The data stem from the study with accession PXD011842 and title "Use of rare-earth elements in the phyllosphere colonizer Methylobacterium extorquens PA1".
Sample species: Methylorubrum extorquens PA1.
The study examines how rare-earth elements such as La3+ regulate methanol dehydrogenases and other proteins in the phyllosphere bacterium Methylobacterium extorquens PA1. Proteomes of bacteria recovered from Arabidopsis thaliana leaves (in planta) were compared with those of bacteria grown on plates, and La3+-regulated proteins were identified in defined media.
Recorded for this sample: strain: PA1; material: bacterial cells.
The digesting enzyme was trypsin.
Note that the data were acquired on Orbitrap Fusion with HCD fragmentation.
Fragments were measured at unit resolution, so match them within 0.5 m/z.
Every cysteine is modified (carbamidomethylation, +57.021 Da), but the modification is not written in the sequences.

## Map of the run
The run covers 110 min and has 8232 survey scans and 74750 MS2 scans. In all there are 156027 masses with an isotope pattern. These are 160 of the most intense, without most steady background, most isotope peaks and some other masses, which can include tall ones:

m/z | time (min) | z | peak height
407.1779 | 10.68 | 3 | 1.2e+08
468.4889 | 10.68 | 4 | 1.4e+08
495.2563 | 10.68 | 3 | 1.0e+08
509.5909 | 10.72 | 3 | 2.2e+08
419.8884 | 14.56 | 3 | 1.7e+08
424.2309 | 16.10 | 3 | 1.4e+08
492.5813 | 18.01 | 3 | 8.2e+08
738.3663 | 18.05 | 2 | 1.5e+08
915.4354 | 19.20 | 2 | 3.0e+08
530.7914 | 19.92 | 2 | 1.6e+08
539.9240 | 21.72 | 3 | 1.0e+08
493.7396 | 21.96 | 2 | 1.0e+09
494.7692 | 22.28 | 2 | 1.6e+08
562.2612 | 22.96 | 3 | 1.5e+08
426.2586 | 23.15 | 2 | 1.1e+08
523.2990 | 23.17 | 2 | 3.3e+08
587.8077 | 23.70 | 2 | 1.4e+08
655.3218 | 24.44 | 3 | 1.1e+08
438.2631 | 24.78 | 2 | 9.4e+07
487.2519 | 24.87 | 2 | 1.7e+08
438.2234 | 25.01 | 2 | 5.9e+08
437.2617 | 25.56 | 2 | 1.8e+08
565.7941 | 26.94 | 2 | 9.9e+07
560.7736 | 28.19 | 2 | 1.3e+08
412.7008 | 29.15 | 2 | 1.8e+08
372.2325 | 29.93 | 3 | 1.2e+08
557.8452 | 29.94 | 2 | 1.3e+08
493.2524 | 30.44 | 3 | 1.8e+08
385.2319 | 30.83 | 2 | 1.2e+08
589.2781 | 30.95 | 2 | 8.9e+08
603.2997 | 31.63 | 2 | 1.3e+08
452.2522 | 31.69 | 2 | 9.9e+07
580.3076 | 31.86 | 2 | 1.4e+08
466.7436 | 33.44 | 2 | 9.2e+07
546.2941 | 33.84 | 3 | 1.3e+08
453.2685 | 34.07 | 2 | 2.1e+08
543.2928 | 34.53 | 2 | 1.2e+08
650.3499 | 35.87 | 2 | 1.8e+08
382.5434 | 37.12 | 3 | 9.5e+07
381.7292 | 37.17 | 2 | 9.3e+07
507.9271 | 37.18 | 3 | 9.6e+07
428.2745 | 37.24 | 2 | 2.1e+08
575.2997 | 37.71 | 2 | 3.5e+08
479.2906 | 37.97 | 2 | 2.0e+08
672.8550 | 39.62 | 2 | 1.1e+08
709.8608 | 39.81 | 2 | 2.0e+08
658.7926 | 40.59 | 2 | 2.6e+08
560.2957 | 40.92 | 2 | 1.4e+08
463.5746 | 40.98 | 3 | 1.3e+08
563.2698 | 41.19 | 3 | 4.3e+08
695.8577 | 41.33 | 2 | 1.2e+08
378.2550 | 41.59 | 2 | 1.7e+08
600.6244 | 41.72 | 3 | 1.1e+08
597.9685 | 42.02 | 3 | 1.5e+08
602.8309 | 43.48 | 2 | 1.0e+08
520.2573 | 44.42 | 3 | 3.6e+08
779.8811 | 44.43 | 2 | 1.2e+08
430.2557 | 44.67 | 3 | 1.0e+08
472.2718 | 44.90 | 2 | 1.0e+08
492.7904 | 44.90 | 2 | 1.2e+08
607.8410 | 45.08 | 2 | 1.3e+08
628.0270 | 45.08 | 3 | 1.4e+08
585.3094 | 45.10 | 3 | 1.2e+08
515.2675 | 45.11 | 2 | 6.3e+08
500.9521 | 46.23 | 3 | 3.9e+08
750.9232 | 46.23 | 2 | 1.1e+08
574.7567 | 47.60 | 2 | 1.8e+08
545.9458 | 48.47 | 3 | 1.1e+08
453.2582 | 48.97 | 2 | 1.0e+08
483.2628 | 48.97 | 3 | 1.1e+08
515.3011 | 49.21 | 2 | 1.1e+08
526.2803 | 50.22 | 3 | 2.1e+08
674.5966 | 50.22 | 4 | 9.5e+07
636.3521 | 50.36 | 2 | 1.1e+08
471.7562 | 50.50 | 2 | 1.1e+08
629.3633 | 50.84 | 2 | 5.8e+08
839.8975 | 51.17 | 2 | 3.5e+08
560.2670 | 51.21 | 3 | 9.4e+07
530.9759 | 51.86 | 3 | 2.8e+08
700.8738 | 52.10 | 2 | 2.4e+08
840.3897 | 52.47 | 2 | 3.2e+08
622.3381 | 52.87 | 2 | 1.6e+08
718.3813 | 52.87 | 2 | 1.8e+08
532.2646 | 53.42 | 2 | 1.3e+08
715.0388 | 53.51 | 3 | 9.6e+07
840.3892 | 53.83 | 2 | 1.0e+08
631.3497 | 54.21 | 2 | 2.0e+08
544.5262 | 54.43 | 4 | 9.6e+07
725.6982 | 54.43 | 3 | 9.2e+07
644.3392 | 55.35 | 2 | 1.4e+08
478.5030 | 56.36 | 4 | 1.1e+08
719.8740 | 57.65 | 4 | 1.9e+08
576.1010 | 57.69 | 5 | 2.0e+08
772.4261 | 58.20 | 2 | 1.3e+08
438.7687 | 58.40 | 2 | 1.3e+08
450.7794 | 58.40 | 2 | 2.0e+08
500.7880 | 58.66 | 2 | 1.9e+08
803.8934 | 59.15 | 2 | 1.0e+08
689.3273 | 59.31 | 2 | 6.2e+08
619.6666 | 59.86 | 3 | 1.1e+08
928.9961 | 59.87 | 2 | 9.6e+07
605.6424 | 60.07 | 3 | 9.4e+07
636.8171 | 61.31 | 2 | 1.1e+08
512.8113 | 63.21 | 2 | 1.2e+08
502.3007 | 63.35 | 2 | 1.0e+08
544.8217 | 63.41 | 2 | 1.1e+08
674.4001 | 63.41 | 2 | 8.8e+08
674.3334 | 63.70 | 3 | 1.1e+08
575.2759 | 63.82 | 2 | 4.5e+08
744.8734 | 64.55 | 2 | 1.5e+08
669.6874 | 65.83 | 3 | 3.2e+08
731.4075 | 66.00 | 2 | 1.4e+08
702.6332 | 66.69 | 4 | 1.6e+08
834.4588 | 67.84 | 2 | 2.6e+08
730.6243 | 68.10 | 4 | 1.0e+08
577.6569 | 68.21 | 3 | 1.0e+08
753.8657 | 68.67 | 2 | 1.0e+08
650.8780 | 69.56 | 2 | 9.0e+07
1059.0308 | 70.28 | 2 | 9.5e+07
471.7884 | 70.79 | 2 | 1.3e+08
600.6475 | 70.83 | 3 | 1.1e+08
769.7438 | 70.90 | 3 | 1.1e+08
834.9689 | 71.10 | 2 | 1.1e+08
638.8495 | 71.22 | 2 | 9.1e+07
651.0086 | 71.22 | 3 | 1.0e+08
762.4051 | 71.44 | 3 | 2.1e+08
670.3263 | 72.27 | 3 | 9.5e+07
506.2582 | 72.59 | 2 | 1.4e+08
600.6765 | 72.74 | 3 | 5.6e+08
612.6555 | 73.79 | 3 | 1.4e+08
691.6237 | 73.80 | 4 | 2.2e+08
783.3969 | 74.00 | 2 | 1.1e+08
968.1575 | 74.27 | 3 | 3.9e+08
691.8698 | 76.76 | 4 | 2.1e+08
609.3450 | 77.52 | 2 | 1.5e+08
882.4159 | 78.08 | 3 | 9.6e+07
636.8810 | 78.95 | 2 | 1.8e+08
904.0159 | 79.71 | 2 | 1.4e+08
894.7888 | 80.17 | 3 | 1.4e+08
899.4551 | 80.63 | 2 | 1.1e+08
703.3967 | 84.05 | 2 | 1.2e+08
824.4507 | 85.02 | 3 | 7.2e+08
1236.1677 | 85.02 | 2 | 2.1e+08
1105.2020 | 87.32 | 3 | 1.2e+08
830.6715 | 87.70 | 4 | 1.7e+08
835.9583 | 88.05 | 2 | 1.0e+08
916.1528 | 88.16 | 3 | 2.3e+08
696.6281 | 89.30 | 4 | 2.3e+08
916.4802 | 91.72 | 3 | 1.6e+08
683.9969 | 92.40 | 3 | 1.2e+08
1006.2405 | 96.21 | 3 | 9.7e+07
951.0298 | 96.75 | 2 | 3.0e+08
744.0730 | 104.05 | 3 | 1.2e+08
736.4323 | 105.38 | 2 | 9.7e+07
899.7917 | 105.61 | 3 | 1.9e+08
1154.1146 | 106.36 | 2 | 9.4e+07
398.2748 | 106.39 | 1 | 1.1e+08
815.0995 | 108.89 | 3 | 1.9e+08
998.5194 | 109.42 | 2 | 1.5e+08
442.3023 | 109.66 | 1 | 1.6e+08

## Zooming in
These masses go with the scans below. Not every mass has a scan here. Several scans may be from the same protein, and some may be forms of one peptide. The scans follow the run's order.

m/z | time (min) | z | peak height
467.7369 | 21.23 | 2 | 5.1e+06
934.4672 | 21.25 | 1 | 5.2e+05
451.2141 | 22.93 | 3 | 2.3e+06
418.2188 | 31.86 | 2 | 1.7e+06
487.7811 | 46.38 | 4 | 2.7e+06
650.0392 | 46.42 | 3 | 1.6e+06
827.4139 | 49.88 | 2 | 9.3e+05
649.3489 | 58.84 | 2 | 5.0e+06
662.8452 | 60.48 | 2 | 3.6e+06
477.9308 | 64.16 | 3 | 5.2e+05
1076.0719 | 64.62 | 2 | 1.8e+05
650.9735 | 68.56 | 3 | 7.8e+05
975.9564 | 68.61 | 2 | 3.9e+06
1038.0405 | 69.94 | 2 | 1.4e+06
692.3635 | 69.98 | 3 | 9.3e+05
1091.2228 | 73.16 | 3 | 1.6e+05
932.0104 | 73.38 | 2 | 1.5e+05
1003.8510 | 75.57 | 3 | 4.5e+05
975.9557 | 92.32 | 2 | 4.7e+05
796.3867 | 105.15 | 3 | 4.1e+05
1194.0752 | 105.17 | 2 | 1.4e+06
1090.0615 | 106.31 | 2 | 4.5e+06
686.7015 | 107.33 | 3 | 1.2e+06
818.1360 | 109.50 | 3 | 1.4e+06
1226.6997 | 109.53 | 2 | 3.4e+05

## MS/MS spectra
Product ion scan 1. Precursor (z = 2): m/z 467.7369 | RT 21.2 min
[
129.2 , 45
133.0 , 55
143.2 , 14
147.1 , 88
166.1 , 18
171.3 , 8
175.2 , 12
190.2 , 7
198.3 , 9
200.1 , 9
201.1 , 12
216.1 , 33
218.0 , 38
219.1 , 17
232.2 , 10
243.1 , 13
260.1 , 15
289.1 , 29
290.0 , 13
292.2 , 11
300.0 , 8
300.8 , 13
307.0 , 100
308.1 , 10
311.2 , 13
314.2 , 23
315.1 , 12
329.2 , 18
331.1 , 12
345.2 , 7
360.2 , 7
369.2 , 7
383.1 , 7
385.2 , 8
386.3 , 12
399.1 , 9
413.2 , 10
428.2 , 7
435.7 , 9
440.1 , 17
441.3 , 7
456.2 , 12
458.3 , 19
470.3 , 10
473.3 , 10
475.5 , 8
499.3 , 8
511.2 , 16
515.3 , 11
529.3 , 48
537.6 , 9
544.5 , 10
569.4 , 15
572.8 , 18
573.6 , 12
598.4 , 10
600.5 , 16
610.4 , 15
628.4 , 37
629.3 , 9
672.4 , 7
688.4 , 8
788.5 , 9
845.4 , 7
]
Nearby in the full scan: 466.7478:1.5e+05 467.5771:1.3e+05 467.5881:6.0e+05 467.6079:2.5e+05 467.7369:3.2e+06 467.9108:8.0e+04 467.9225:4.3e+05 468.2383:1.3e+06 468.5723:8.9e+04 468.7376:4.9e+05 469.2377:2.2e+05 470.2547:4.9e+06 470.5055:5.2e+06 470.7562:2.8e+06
ID: SKIEAVCGA
Probability: 0.99
Source protein: Response regulator (BK022_06525, A0A1S1P7M1, Methylorubrum extorquens)
Interpreted peaks: 129.2: y2-H2O+; 147.1: y2+; 216.1: b2+; 289.1: y3-H2O+; 307.0: y3+; 311.2: b3-H2O+; 329.2: b3+; 458.3: b4+; 511.2: b5-H2O+; 529.3: b5+; 610.4: b6-H2O+; 628.4: b6+; 629.3: b6+ isotope; 788.5: b7+; 845.4: b8+

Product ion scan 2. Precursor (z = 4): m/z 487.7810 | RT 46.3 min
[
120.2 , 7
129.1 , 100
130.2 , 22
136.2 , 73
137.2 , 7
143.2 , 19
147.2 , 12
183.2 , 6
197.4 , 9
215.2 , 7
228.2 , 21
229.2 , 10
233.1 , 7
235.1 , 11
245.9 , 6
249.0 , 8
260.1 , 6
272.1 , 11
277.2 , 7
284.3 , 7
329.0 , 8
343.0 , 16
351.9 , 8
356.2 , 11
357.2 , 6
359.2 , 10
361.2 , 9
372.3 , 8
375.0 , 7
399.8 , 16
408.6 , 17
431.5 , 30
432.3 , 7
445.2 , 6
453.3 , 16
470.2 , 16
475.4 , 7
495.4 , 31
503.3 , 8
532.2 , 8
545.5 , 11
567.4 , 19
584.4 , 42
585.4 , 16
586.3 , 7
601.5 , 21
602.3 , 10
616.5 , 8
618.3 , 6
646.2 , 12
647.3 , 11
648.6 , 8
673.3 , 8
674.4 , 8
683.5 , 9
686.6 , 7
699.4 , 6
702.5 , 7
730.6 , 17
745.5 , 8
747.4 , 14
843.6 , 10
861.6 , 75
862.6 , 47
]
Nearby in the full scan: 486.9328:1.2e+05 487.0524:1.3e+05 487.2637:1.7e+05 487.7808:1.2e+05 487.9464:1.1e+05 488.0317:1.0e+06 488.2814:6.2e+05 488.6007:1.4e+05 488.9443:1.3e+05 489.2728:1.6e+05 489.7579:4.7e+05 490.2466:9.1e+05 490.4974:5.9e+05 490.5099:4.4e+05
ID: KAGVNNYIVKPFNAATLK
Probability: 0.99
Source protein: Response regulator (BK022_06525, A0A1S1P7M1, Methylorubrum extorquens)
Interpreted peaks: 120.2: Imm-F; 129.1: y1-H2O+ or b3++; 136.2: Imm-Y; 147.2: y1+; 183.2: b2-NH3+; 260.1: y2+; 356.2: b4+; 361.2: y3+; 470.2: b5+; 495.4: y9++; 503.3: y5+; 584.4: b6+; 585.4: b6+ isotope; 601.5: y11++ or b17+++; 747.4: b7+; 861.6: y8+; 862.6: y8+ isotope

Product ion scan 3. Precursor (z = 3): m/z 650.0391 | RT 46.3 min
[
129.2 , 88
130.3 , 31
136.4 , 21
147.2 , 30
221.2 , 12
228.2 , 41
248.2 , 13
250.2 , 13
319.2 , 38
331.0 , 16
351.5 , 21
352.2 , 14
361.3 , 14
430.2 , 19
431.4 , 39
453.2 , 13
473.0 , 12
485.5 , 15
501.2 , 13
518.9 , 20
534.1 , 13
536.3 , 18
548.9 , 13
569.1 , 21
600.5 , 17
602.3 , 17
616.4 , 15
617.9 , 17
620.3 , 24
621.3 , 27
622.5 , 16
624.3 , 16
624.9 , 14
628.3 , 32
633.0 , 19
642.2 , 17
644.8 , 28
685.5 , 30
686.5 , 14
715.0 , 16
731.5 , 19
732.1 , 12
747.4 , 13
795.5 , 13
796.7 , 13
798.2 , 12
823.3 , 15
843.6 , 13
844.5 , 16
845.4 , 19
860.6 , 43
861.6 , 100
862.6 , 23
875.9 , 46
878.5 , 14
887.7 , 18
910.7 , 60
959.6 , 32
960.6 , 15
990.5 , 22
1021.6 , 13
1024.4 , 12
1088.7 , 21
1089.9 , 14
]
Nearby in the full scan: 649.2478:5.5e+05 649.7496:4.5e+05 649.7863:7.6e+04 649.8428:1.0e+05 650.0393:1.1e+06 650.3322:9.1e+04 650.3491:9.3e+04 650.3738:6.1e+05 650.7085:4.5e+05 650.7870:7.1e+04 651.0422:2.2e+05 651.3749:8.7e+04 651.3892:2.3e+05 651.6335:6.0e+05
The same neutral mass as scan 2, at another charge and at about the same time. Shared peaks include scan 2's b7+, y1+, y3+ and y8+.
ID: KAGVNNYIVKPFNAATLK
Probability: 0.99
Source protein: Response regulator (BK022_06525, A0A1S1P7M1, Methylorubrum extorquens)
Interpreted peaks: 129.2: y1-H2O+ or b3++; 147.2: y1+; 361.3: y3+; 747.4: b7+; 844.5: y8-NH3+; 860.6: b8+; 861.6: y8+; 862.6: y8+ isotope; 910.7: y17++; 959.6: b9+; 960.6: b9+ isotope; 1088.7: y10+; 1089.9: y10+ isotope

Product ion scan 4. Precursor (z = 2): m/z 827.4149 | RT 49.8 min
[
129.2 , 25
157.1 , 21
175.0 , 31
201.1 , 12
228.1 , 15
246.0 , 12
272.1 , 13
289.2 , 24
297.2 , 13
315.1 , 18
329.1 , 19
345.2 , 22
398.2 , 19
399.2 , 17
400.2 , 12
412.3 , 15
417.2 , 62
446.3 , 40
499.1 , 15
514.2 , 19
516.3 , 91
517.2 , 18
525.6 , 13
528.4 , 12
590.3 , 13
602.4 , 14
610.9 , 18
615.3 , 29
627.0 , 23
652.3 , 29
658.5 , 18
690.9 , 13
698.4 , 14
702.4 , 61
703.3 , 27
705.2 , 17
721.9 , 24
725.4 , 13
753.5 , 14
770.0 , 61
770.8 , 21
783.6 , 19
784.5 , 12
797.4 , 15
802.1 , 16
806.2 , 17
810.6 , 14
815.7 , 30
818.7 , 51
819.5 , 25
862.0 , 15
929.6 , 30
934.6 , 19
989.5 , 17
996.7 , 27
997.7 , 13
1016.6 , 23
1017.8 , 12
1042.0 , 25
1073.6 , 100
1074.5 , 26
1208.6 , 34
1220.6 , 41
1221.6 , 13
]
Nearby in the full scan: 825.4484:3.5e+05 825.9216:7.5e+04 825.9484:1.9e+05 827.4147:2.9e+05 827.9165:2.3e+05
ID: SASSTFGSNLSVVQNR
Probability: 0.99
Source protein: Flagellin (Mchl_1408, B7KRS6, Methylorubrum extorquens)
Interpreted peaks: 157.1: y1-H2O+; 175.0: y1+; 228.1: b3-H2O+; 246.0: b3+; 289.2: y2+; 417.2: y3+; 516.3: y4+; 517.2: y4+ isotope; 610.9: y11++; 615.3: y5+; 702.4: y6+; 703.3: y6+ isotope; 705.2: y13++; 725.4: b8+; 797.4: y7-H2O+; 818.7: precursor-H2O++; 929.6: y8+; 1016.6: y9+; 1017.8: y9+ isotope; 1073.6: y10+; 1074.5: y10+ isotope; 1220.6: y11+; 1221.6: y11+ isotope

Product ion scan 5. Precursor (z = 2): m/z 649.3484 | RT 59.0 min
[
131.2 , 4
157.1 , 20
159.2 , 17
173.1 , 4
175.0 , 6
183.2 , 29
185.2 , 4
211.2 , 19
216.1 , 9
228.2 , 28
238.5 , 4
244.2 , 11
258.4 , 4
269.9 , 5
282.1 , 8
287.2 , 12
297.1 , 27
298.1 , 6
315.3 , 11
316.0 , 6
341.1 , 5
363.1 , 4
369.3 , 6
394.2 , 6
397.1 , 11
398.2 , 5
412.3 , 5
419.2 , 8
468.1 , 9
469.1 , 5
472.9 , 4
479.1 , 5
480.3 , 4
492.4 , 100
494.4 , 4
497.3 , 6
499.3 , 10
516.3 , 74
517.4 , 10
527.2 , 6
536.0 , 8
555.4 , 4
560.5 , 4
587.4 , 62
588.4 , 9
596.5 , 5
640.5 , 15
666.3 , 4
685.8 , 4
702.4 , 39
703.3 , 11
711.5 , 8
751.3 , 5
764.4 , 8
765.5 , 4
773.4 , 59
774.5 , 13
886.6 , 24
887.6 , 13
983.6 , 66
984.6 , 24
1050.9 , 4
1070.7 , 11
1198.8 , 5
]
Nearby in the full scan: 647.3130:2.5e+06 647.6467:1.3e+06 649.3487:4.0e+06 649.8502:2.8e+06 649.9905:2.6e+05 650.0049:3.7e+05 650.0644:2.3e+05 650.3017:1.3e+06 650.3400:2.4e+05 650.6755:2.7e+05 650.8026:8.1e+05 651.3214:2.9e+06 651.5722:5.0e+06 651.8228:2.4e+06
ID: VGASPLADAPPFR
Probability: 0.99
Source protein: Cytochrome c (KEC54_07790, A0AAX3WLJ5, Methylorubrum extorquens)
Interpreted peaks: 157.1: b2+; 175.0: y1+; 211.2: b3-NH3+; 228.2: b3+; 287.2: a4+; 297.1: b4-H2O+; 315.3: b4+; 394.2: b5-H2O+; 412.3: b5+; 419.2: y3+; 492.4: y9++; 499.3: y4-NH3+; 516.3: y4+; 517.4: y4+ isotope; 536.0: y10++; 587.4: y5+; 588.4: y5+ isotope; 596.5: b7+; 640.5: precursor-H2O++; 702.4: y6+; 703.3: y6+ isotope; 711.5: b8+; 764.4: b9-H2O+; 765.5: b9-H2O+ isotope; 773.4: y7+; 774.5: y7+ isotope; 886.6: y8+; 887.6: y8+ isotope; 983.6: y9+; 984.6: y9+ isotope; 1070.7: y10+; 1198.8: y12+

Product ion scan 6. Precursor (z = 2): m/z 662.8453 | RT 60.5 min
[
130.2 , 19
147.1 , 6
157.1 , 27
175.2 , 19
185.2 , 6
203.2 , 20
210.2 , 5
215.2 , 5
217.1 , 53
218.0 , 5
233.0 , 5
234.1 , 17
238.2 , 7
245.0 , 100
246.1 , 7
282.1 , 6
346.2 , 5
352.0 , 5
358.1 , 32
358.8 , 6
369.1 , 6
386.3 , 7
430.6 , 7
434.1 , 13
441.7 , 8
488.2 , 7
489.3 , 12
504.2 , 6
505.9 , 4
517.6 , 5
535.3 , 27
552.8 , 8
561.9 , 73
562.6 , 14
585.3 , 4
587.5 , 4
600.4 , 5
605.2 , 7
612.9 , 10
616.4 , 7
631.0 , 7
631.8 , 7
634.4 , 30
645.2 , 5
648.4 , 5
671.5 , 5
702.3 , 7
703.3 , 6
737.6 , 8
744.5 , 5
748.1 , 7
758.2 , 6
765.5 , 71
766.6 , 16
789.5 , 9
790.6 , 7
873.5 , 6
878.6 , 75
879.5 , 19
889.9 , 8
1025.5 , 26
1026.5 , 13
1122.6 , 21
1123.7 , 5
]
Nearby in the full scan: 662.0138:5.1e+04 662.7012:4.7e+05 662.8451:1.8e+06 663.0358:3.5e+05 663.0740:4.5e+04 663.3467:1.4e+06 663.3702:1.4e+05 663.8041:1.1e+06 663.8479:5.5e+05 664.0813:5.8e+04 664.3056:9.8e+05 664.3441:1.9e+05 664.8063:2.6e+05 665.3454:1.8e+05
ID: TTPFIMVTAESK
Probability: 0.99
Source protein: Response regulator (BK022_06525, A0A1S1P7M1, Methylorubrum extorquens)
Interpreted peaks: 130.2: y1-NH3+; 147.1: y1+; 175.2: a2+; 185.2: b2-H2O+; 203.2: b2+; 217.1: y2-NH3+; 234.1: y2+; 282.1: b3-H2O+; 346.2: y3-NH3+; 434.1: y4+; 535.3: y5+; 552.8: y10-H2O++; 561.9: y10++; 616.4: y6-H2O+; 634.4: y6+; 765.5: y7+; 766.6: y7+ isotope; 873.5: b8-H2O+; 878.6: y8+; 879.5: y8+ isotope; 1025.5: y9+; 1026.5: y9+ isotope; 1122.6: y10+; 1123.7: y10+ isotope

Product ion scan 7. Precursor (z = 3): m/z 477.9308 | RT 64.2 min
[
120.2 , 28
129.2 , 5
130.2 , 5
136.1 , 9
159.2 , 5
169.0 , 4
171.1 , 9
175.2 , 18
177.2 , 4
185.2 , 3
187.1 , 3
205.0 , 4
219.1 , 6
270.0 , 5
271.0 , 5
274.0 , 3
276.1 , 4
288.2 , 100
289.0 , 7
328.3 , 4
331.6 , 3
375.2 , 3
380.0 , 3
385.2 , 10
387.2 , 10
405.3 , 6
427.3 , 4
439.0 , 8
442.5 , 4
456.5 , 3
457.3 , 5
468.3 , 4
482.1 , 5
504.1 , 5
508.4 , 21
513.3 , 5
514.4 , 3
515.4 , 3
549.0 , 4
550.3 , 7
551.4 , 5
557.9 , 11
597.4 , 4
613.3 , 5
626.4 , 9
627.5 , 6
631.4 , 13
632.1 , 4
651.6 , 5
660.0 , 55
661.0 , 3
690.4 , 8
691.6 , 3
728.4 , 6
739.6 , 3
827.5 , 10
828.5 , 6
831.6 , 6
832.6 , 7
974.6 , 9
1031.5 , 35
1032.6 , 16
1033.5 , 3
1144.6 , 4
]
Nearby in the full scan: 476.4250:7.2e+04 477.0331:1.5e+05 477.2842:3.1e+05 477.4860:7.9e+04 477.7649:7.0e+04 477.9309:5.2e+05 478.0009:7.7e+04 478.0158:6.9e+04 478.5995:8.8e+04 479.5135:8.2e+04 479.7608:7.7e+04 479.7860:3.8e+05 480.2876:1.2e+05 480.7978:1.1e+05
ID: IGFVMDRPIDLR
Probability: 0.99
Source protein: EAL domain-containing protein (KEC54_01995, A0AAX3WGE2, Methylorubrum extorquens)
Interpreted peaks: 120.2: Imm-F; 171.1: b2+; 175.2: y1+; 288.2: y2+; 385.2: y6++ or y3-H2O+; 508.4: y8++; 557.9: y9++; 613.3: y5+; 631.4: y10++; 660.0: y11++; 1144.6: b10+

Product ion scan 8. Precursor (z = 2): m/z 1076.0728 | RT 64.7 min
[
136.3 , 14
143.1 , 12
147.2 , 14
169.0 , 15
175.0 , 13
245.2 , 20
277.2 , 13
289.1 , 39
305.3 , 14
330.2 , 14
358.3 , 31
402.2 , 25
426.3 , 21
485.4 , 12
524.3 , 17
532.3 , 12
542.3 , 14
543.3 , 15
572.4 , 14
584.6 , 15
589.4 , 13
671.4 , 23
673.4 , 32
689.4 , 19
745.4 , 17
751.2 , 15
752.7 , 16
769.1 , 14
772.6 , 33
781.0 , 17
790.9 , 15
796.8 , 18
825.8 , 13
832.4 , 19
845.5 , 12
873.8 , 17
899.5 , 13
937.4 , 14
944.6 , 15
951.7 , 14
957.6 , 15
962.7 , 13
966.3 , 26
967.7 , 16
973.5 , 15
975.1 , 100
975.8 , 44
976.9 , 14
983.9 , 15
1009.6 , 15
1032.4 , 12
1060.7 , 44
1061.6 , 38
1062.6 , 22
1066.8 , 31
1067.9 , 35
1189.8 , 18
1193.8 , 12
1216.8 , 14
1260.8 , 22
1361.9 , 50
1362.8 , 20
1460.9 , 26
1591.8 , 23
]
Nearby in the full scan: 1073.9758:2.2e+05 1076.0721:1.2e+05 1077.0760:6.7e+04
Relative to scan 6, the neutral mass is about 826.45 Da heavier. Shared peaks include scan 6's y1+. Moved by the same mass: scan 6's y2+ to 1060.7 (y10+ here), y4+ to 1260.8 (y12+ here), y5+ to 1361.9 (y13+ here), y6+ to 1460.9 (y14+ here), y7+ to 1591.8 (y15+ here).
ID: TTPFIMVTAESKTENVIAAK
Probability: 0.99
Source protein: Response regulator (BK022_06525, A0A1S1P7M1, Methylorubrum extorquens)
Interpreted peaks: 147.2: y1+; 175.0: a2+; 289.1: y3+; 402.2: y4+; 532.3: a5+; 542.3: b5-H2O+; 673.4: b6-H2O+; 769.1: b14++; 772.6: b7-H2O+; 796.8: y15++; 845.5: y8+; 944.6: b9-H2O+; 962.7: b9+; 967.7: b18++; 973.5: y9+; 975.1: y18++; 1060.7: y10+; 1066.8: precursor-H2O++; 1189.8: y11+; 1260.8: y12+; 1361.9: y13+; 1362.8: y13+ isotope; 1460.9: y14+; 1591.8: y15+

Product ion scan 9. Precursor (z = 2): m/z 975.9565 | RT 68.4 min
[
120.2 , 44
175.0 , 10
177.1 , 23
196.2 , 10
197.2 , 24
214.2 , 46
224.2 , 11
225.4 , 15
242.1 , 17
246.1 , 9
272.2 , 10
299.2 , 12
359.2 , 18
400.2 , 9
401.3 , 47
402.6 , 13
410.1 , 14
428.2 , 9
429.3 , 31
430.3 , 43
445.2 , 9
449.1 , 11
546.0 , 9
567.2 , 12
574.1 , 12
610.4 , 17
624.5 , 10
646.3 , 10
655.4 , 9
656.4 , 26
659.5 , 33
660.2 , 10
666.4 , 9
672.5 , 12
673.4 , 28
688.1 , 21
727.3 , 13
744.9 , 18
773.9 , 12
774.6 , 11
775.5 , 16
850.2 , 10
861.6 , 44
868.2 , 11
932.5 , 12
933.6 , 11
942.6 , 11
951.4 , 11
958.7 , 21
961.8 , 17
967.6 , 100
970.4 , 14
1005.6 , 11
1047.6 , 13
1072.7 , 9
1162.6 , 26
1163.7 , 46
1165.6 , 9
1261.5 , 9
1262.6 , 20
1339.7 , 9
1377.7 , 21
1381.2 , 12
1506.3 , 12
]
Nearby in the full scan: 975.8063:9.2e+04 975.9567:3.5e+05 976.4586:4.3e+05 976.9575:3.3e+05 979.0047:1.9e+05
ID: QLGFEDVDDASDGTAALAR
Probability: 0.99
Source protein: Response regulator (BK022_06525, A0A1S1P7M1, Methylorubrum extorquens)
Interpreted peaks: 120.2: Imm-F; 175.0: y1+; 214.2: a2+; 224.2: b2-H2O+; 225.4: b2-NH3+; 242.1: b2+; 246.1: y2+; 299.2: b3+; 359.2: y3+; 428.2: b4-H2O+; 429.3: b4-NH3+; 430.3: y4+; 659.5: y7+; 672.5: b6-H2O+; 673.4: b6-NH3+; 774.6: y8+; 861.6: y9+; 932.5: y10+; 1047.6: y11+; 1162.6: y12+; 1261.5: y13+

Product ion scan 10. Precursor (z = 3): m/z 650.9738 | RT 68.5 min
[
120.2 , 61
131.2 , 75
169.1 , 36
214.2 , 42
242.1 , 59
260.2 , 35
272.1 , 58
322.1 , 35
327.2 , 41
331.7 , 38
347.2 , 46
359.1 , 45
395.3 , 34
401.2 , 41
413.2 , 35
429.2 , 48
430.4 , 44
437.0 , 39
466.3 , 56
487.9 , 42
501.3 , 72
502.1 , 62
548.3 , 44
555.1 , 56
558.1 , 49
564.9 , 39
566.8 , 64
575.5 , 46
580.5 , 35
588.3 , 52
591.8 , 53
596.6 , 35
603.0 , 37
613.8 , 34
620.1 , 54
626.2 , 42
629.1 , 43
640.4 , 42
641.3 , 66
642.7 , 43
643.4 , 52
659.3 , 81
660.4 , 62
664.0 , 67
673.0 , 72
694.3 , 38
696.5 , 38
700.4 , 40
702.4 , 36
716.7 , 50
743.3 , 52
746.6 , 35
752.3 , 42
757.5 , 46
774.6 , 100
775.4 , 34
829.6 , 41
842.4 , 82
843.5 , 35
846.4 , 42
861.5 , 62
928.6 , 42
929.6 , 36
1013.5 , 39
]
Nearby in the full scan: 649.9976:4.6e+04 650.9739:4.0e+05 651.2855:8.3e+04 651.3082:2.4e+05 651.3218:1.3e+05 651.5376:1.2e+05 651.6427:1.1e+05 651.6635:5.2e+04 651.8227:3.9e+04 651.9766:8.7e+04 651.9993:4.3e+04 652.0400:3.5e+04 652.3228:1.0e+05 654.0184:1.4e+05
The same neutral mass as scan 9, in a different charge state and at about the same time. The peaks in common include that scan's b2+, y7+ and y9+.
ID: QLGFEDVDDASDGTAALAR
Probability: 0.99
Source protein: Response regulator (BK022_06525, A0A1S1P7M1, Methylorubrum extorquens)
Interpreted peaks: 214.2: a2+; 242.1: b2+; 501.3: y5+; 659.3: y7+; 861.5: y9+

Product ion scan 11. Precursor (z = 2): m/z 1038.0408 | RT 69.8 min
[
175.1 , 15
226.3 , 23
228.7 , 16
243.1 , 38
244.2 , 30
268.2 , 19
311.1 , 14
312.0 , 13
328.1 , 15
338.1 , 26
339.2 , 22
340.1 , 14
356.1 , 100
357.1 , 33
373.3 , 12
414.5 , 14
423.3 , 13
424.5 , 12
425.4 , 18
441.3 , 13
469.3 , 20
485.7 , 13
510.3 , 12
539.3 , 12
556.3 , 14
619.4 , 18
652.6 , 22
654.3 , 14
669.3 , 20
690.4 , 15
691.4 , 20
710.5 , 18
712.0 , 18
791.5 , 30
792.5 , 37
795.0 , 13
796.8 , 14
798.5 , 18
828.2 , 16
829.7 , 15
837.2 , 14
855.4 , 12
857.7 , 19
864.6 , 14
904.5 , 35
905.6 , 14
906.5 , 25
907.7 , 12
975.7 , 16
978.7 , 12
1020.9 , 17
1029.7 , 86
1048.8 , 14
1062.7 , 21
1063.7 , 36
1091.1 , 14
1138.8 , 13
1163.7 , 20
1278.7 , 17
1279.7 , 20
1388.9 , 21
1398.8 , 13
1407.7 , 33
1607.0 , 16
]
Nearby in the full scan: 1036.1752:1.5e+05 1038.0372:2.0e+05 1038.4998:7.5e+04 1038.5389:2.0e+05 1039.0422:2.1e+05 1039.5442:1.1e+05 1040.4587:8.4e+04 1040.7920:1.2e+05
ID: QNLLSLQDTSALTATTQNR
Probability: 0.99
Source protein: Flagellin (Mchl_1408, B7KRS6, Methylorubrum extorquens)
Interpreted peaks: 175.1: y1+; 243.1: b2+; 356.1: b3+; 357.1: b3+ isotope; 441.3: a4+; 469.3: b4+; 539.3: b5-NH3+; 556.3: b5+; 619.4: y5+; 669.3: b6+; 690.4: y6+; 791.5: y7+; 904.5: y8+; 905.6: y8+ isotope; 975.7: y9+; 1062.7: y10+; 1163.7: y11+; 1278.7: y12+; 1607.0: y15+

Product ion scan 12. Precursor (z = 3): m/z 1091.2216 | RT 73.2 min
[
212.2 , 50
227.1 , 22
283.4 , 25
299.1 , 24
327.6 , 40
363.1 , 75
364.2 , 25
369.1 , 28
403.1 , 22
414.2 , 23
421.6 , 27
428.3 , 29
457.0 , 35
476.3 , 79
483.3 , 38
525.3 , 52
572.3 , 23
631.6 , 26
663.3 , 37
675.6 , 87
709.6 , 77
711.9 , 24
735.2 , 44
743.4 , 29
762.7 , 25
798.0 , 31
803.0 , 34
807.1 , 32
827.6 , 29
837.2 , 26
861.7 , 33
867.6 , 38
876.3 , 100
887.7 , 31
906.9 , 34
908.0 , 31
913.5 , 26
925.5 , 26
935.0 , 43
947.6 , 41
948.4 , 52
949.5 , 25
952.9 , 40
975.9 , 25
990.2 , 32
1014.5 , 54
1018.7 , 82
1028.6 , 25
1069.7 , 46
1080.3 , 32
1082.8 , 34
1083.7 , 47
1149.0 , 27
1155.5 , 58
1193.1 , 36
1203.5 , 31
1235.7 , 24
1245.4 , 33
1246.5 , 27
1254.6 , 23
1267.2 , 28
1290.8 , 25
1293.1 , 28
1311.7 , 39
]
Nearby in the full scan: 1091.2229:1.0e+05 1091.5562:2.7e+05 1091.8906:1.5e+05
ID: RLVNILDTGASNLTNADLNEEAANSQALSTR
Probability: 0.99
Source protein: Flagellin (Mchl_1408, B7KRS6, Methylorubrum extorquens)
Interpreted peaks: 299.1: b5++; 363.1: y3+; 364.2: y3+ isotope; 369.1: b3+; 476.3: y4+; 483.3: b4+; 675.6: y6+; 709.6: b6+; 735.2: b14++; 762.7: y7+; 827.6: b16++; 876.3: y8+ or b17-H2O++; 925.5: b8+; 947.6: y9+; 952.9: y18++; 1018.7: y10+; 1254.6: b12+

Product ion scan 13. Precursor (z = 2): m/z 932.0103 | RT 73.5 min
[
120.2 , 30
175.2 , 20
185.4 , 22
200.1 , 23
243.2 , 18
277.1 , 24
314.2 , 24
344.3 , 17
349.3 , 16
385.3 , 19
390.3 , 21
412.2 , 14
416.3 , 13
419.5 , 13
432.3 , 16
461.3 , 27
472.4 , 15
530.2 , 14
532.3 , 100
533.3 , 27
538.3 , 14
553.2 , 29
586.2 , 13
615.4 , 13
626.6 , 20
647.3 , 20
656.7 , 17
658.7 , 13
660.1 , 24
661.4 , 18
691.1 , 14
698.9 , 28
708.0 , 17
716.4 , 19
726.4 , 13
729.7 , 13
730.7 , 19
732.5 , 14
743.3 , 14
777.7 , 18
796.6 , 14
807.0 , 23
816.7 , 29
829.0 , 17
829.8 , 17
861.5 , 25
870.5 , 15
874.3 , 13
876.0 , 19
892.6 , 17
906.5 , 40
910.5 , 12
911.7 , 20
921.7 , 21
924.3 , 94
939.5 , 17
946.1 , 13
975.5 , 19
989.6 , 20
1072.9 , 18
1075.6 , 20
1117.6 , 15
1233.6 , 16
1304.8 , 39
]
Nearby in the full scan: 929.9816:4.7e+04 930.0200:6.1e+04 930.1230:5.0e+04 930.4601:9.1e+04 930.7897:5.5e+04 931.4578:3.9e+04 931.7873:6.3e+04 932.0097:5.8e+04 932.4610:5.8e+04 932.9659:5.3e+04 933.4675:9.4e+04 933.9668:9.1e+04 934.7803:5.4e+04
ID: no confident match

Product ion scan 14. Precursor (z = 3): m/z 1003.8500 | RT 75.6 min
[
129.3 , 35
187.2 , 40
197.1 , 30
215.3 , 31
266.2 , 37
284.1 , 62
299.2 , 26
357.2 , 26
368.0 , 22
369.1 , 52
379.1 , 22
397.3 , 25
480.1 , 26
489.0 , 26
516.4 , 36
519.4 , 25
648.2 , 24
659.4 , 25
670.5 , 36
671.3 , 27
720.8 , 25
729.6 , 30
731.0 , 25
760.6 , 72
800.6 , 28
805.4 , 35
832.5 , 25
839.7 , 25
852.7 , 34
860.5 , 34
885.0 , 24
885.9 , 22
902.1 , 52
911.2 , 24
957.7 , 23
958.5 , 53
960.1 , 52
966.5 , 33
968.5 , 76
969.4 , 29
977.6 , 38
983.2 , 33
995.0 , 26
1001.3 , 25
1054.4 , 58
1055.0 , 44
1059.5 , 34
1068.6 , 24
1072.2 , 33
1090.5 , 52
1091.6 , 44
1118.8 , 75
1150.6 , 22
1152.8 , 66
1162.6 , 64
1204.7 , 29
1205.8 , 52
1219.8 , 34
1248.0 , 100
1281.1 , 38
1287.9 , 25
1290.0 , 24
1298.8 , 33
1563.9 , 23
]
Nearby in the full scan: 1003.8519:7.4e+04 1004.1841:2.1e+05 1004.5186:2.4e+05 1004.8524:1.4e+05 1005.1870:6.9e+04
ID: LTSITGNSGATAN(deam)GQGNFLLDTDIKGTLTK
Probability: 0.70
Lower-ranked matches: LTSITGNSGATANGQGN(deam)FLLDTDIKGTLTK, 0.10; other, 0.20
Source protein: Flagellin (Mchl_1408, B7KRS6, Methylorubrum extorquens), if the peptide is right
Interpreted peaks under the best match: 187.2: a2+; 197.1: b2-H2O+; 215.3: b2+; 397.3: b4-H2O+; 489.0: y9++; 516.4: b5+; 519.4: y5+; 659.4: y12++ or a7+; 760.6: y7+; 832.5: y25+++; 911.2: y17++; 960.1: b20++; 966.5: y29+++; 968.5: y18++; 995.0: y19-H2O++; 1054.4: y20++; 1090.5: y21++; 1118.8: y22++; 1162.6: y23++; 1204.7: y11+; 1248.0: y25++

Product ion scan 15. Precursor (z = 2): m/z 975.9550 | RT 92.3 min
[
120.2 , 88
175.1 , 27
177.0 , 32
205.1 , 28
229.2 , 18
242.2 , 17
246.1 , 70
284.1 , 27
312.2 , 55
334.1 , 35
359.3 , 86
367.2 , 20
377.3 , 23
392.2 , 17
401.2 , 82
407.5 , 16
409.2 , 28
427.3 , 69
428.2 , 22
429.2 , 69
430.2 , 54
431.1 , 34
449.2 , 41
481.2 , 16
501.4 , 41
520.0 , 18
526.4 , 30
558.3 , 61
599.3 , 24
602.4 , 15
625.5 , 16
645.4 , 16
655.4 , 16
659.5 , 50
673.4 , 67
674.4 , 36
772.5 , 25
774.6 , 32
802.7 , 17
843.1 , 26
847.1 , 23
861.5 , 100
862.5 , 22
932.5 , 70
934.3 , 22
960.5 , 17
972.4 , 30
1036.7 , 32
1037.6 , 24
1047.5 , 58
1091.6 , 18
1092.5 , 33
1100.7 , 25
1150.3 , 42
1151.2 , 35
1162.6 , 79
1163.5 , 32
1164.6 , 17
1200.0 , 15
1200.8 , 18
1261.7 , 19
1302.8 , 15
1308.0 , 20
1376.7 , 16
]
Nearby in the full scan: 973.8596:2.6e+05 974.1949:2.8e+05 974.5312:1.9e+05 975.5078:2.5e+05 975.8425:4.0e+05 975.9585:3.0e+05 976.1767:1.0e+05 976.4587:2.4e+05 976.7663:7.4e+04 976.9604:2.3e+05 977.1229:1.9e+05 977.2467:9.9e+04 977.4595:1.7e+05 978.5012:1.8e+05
The same precursor as scan 9, but 24 min later. The peaks in common include scan 9's y3+, y7+, y8+, y9+, y10+, y11+, y12+ and y13+.
ID: QLGFEDVDDASDGTAALAR
Probability: 0.99
Source protein: Response regulator (BK022_06525, A0A1S1P7M1, Methylorubrum extorquens)
Interpreted peaks: 120.2: Imm-F; 175.1: y1+; 229.2: y2-NH3+; 242.2: b2+; 246.1: y2+; 359.3: y3+; 429.2: b4-NH3+; 501.4: y5+; 558.3: b5-NH3+; 602.4: y6+; 659.5: y7+; 673.4: b6-NH3+; 674.4: b6-NH3+ isotope; 772.5: b7-NH3+; 774.6: y8+; 861.5: y9+; 862.5: y9+ isotope; 932.5: y10+; 1047.5: y11+; 1162.6: y12+; 1163.5: y12+ isotope; 1261.7: y13+; 1376.7: y14+

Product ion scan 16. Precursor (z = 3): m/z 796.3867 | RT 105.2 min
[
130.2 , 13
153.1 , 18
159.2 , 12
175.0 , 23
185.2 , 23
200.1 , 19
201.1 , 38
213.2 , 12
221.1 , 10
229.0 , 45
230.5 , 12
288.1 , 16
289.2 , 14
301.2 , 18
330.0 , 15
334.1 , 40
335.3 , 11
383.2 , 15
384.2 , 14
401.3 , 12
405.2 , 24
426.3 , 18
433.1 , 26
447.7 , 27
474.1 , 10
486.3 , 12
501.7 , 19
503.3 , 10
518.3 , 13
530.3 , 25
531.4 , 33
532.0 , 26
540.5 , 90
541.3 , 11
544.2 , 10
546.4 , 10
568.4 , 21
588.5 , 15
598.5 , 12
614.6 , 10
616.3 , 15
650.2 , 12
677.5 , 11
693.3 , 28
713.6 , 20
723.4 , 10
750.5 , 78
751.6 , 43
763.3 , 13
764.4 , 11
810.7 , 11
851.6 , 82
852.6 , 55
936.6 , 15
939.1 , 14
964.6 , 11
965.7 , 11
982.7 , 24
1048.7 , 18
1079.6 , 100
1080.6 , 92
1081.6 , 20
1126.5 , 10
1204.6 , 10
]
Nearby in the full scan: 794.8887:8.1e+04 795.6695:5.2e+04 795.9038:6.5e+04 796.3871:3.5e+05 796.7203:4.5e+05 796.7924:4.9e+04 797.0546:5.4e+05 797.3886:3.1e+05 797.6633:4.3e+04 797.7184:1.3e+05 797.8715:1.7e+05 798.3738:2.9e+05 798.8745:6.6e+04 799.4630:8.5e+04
ID: YGLVISDWNMEPMTGYELLR
Probability: 0.99
Source protein: Response regulator (BK022_06525, A0A1S1P7M1, Methylorubrum extorquens)
Interpreted peaks: 159.2: Imm-W; 175.0: y1+; 201.1: y3++; 221.1: b2+; 288.1: y2+; 334.1: b3+; 383.2: y3-H2O+; 401.3: y3+; 426.3: y7++; 433.1: b4+; 518.3: a5+; 530.3: y4+; 540.5: y9++; 546.4: b5+; 693.3: y5+; 750.5: y6+; 751.6: y6+ isotope; 851.6: y7+; 852.6: y7+ isotope; 964.6: y8-H2O+; 982.7: y8+; 1048.7: b9+; 1079.6: y9+

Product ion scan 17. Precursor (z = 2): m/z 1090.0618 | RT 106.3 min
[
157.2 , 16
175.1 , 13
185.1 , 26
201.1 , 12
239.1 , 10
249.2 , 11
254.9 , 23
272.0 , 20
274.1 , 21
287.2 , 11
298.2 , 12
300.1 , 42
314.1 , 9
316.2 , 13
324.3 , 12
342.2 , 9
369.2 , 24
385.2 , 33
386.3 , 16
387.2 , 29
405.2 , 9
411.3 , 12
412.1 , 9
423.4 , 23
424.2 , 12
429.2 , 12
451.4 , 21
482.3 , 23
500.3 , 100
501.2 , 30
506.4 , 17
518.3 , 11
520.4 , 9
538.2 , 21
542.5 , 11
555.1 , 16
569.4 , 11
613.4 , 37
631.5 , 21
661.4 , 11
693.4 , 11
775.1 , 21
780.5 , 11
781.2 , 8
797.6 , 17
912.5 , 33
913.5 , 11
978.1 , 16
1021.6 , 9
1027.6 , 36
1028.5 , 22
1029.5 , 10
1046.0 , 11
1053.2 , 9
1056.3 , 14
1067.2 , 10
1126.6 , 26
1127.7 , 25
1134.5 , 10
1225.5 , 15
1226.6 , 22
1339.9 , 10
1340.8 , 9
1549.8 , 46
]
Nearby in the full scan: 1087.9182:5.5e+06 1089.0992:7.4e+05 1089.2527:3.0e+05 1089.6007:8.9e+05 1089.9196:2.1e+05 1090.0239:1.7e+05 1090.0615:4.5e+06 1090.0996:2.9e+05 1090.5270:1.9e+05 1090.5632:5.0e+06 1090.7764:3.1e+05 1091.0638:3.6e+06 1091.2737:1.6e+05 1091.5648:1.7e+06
ID: ALDLSMPILVVDDYQTMVR
Probability: 0.95
Source protein: Response regulator (BK022_06525, A0A1S1P7M1, Methylorubrum extorquens)
Interpreted peaks: 157.2: a2+ or y1-H2O+; 175.1: y1+; 185.1: b2+; 272.0: a3+; 274.1: y2+; 300.1: b3+; 385.2: a4+; 387.2: y3-H2O+; 405.2: y3+; 482.3: b5-H2O+; 500.3: b5+; 501.2: b5+ isotope; 506.4: y4+; 613.4: y10++ or b6-H2O+; 631.5: b6+; 775.1: y13++; 780.5: y6-NH3+; 797.6: y6+; 912.5: y7+; 913.5: y7+ isotope; 1027.6: y8+; 1028.5: y8+ isotope; 1126.6: y9+; 1225.5: y10+

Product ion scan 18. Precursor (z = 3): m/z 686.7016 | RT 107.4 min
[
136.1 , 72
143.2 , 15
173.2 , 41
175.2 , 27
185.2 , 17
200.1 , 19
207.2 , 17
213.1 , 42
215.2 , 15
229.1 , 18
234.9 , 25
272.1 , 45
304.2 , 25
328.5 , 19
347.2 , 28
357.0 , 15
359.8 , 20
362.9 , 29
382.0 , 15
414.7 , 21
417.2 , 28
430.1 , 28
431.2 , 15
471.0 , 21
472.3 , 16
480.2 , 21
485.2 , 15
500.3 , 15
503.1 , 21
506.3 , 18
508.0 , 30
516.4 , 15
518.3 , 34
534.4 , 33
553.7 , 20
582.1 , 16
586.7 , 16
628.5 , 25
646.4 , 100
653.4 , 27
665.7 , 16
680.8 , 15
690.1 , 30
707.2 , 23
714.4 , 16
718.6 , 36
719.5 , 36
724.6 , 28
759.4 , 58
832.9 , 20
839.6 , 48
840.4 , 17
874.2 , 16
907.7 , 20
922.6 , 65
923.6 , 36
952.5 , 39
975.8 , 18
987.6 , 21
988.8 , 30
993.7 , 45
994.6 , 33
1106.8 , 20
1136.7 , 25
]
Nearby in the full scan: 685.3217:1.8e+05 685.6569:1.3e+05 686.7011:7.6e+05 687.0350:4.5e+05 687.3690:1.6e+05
ID: LDPDQAQALIAYLQTLER
Probability: 0.99
Source protein: Cytochrome c (KEC54_07790, A0AAX3WLJ5, Methylorubrum extorquens)
Interpreted peaks: 136.1: Imm-Y; 175.2: y1+; 229.1: b2+; 304.2: y2+; 417.2: y3+; 500.3: y4-H2O+; 518.3: y4+; 646.4: y5+; 680.8: precursor-H2O+++; 707.2: b13++; 759.4: y6+; 839.6: b8+; 840.4: b8+ isotope; 922.6: y7+; 923.6: y7+ isotope; 952.5: b9+; 993.7: y8+; 994.6: y8+ isotope; 1106.8: y9+; 1136.7: b11+

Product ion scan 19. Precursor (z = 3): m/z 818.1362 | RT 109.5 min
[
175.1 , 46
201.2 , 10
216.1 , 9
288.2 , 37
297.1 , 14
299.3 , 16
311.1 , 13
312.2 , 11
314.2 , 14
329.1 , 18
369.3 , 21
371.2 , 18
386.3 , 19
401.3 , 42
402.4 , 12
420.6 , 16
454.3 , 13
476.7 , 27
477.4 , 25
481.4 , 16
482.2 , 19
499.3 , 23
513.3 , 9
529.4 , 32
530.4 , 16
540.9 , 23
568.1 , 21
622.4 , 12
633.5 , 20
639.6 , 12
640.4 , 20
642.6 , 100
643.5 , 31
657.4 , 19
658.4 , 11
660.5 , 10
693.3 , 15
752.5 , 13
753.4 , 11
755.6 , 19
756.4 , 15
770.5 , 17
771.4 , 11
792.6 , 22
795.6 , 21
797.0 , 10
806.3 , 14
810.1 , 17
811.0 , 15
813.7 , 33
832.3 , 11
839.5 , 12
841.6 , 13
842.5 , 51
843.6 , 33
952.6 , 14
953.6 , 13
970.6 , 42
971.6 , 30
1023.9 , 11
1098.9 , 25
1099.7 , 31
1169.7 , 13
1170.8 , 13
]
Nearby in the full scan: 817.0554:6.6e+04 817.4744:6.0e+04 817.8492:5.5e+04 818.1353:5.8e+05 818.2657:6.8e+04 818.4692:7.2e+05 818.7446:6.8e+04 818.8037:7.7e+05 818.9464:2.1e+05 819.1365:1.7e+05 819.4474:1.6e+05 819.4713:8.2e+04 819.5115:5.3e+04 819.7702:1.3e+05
ID: QSLGISALSLANQAQQSILQLLR
Probability: 0.99
Source protein: a variant or close relative of Flagellin (Mchl_1408, B7KRS6, Methylorubrum extorquens)
Interpreted peaks: 175.1: y1+; 201.2: y3++; 216.1: b2+; 288.2: y2+; 329.1: b3+; 386.3: b4+; 401.3: y3+; 402.4: y3+ isotope; 481.4: b5-H2O+; 499.3: b5+; 529.4: y4+; 633.5: b13-H2O++; 640.4: y11-H2O++ or b7-NH3+; 642.6: b13++ or y5+; 657.4: b7+; 752.5: b8-H2O+; 755.6: y6+; 770.5: b8+; 771.4: b8+ isotope; 797.0: b16-H2O++; 839.5: b9-H2O+; 842.5: y7+; 843.6: y7+ isotope; 952.6: b10-H2O+ or y8-H2O+; 970.6: y8+ or b10+; 1169.7: y10+

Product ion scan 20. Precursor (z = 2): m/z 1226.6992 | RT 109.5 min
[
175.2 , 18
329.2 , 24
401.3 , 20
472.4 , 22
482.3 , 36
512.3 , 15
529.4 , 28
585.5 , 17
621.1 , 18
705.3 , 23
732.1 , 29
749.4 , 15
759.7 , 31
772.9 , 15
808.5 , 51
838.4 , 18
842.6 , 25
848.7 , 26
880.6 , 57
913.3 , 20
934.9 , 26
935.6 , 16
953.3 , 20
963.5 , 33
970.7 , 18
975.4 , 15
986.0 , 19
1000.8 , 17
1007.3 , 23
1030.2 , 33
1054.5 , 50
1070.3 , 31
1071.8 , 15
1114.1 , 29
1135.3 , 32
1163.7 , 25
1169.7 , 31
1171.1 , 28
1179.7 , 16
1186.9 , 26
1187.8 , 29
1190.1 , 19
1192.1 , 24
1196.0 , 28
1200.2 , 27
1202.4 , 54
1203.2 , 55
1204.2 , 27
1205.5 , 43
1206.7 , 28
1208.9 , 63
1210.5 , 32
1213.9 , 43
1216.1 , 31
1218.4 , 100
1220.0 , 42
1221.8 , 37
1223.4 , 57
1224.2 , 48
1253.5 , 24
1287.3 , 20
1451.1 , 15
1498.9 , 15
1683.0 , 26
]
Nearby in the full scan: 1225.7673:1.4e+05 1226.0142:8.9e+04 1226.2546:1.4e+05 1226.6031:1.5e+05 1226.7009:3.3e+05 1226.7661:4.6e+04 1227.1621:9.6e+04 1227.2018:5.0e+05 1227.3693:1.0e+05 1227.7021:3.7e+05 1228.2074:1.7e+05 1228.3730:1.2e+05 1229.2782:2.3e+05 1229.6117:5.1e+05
Same neutral mass as scan 19, at another charge and at about the same time. Shared peaks include that scan's b3+, y1+, y3+, y4+, y7+ and y10+.
ID: QSLGISALSLANQAQQSILQLLR
Probability: 0.90
Source protein: a variant or close relative of Flagellin (Mchl_1408, B7KRS6, Methylorubrum extorquens)
Interpreted peaks: 175.2: y1+; 329.2: b3+; 401.3: y3+; 482.3: b5-NH3+; 512.3: y4-NH3+; 529.4: y4+; 842.6: y7+; 970.7: y8+ or b10+; 1169.7: y10+; 1683.0: y15+

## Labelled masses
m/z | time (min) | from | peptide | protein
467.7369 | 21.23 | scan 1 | SKIEAVCGA | Response regulator (A0A1S1P7M1)
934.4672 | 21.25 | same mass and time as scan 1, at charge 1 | SKIEAVCGA | Response regulator (A0A1S1P7M1)
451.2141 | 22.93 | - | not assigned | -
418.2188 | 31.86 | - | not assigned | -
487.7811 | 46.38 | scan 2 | KAGVNNYIVKPFNAATLK | Response regulator (A0A1S1P7M1)
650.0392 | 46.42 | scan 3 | KAGVNNYIVKPFNAATLK | Response regulator (A0A1S1P7M1)
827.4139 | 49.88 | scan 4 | SASSTFGSNLSVVQNR | Flagellin (B7KRS6)
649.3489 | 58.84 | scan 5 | VGASPLADAPPFR | Cytochrome c (A0AAX3WLJ5)
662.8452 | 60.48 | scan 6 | TTPFIMVTAESK | Response regulator (A0A1S1P7M1)
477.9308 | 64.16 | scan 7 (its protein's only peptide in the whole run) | IGFVMDRPIDLR | EAL domain-containing protein (A0AAX3WGE2) (rests on one peptide)
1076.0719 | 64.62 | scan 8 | TTPFIMVTAESKTENVIAAK | Response regulator (A0A1S1P7M1)
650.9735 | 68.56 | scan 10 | QLGFEDVDDASDGTAALAR | Response regulator (A0A1S1P7M1)
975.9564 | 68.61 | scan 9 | QLGFEDVDDASDGTAALAR | Response regulator (A0A1S1P7M1)
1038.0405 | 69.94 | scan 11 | QNLLSLQDTSALTATTQNR | Flagellin (B7KRS6)
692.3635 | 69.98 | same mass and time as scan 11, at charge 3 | QNLLSLQDTSALTATTQNR | Flagellin (B7KRS6)
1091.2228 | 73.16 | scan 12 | RLVNILDTGASNLTNADLNEEAANSQALSTR | Flagellin (B7KRS6)
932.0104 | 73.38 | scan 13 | not assigned | -
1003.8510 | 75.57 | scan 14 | LTSITGNSGATAN(deam)GQGNFLLDTDIKGTLTK (uncertain) | Flagellin (B7KRS6), if the peptide is right
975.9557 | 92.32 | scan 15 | QLGFEDVDDASDGTAALAR | Response regulator (A0A1S1P7M1)
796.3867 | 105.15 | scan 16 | YGLVISDWNMEPMTGYELLR | Response regulator (A0A1S1P7M1)
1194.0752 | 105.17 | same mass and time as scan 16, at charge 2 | YGLVISDWNMEPMTGYELLR | Response regulator (A0A1S1P7M1)
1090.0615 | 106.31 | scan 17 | ALDLSMPILVVDDYQTMVR | Response regulator (A0A1S1P7M1)
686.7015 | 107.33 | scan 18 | LDPDQAQALIAYLQTLER | Cytochrome c (A0AAX3WLJ5)
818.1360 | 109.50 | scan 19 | QSLGISALSLANQAQQSILQLLR | a variant or close relative of Flagellin (B7KRS6)
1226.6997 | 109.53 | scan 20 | QSLGISALSLANQAQQSILQLLR | a variant or close relative of Flagellin (B7KRS6)

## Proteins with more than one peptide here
- Scans 1, 2, 3, 6, 8, 9, 10, 15, 16 and 17: 7 peptides of Response regulator (BK022_06525, A0A1S1P7M1, Methylorubrum extorquens). These scans cover residues 2-20, 28-46, 52-71 and 81-127 of its 127 residues.
- Scans 4, 11, 12, 19 and 20: 4 peptides of Flagellin (Mchl_1408, B7KRS6, Methylorubrum extorquens) or of its close relatives. Scan 14 may belong here too.
- Scans 5 and 18: 2 peptides of Cytochrome c (KEC54_07790, A0AAX3WLJ5, Methylorubrum extorquens). These scans cover residues 48-60 and 91-108 of its 108 residues.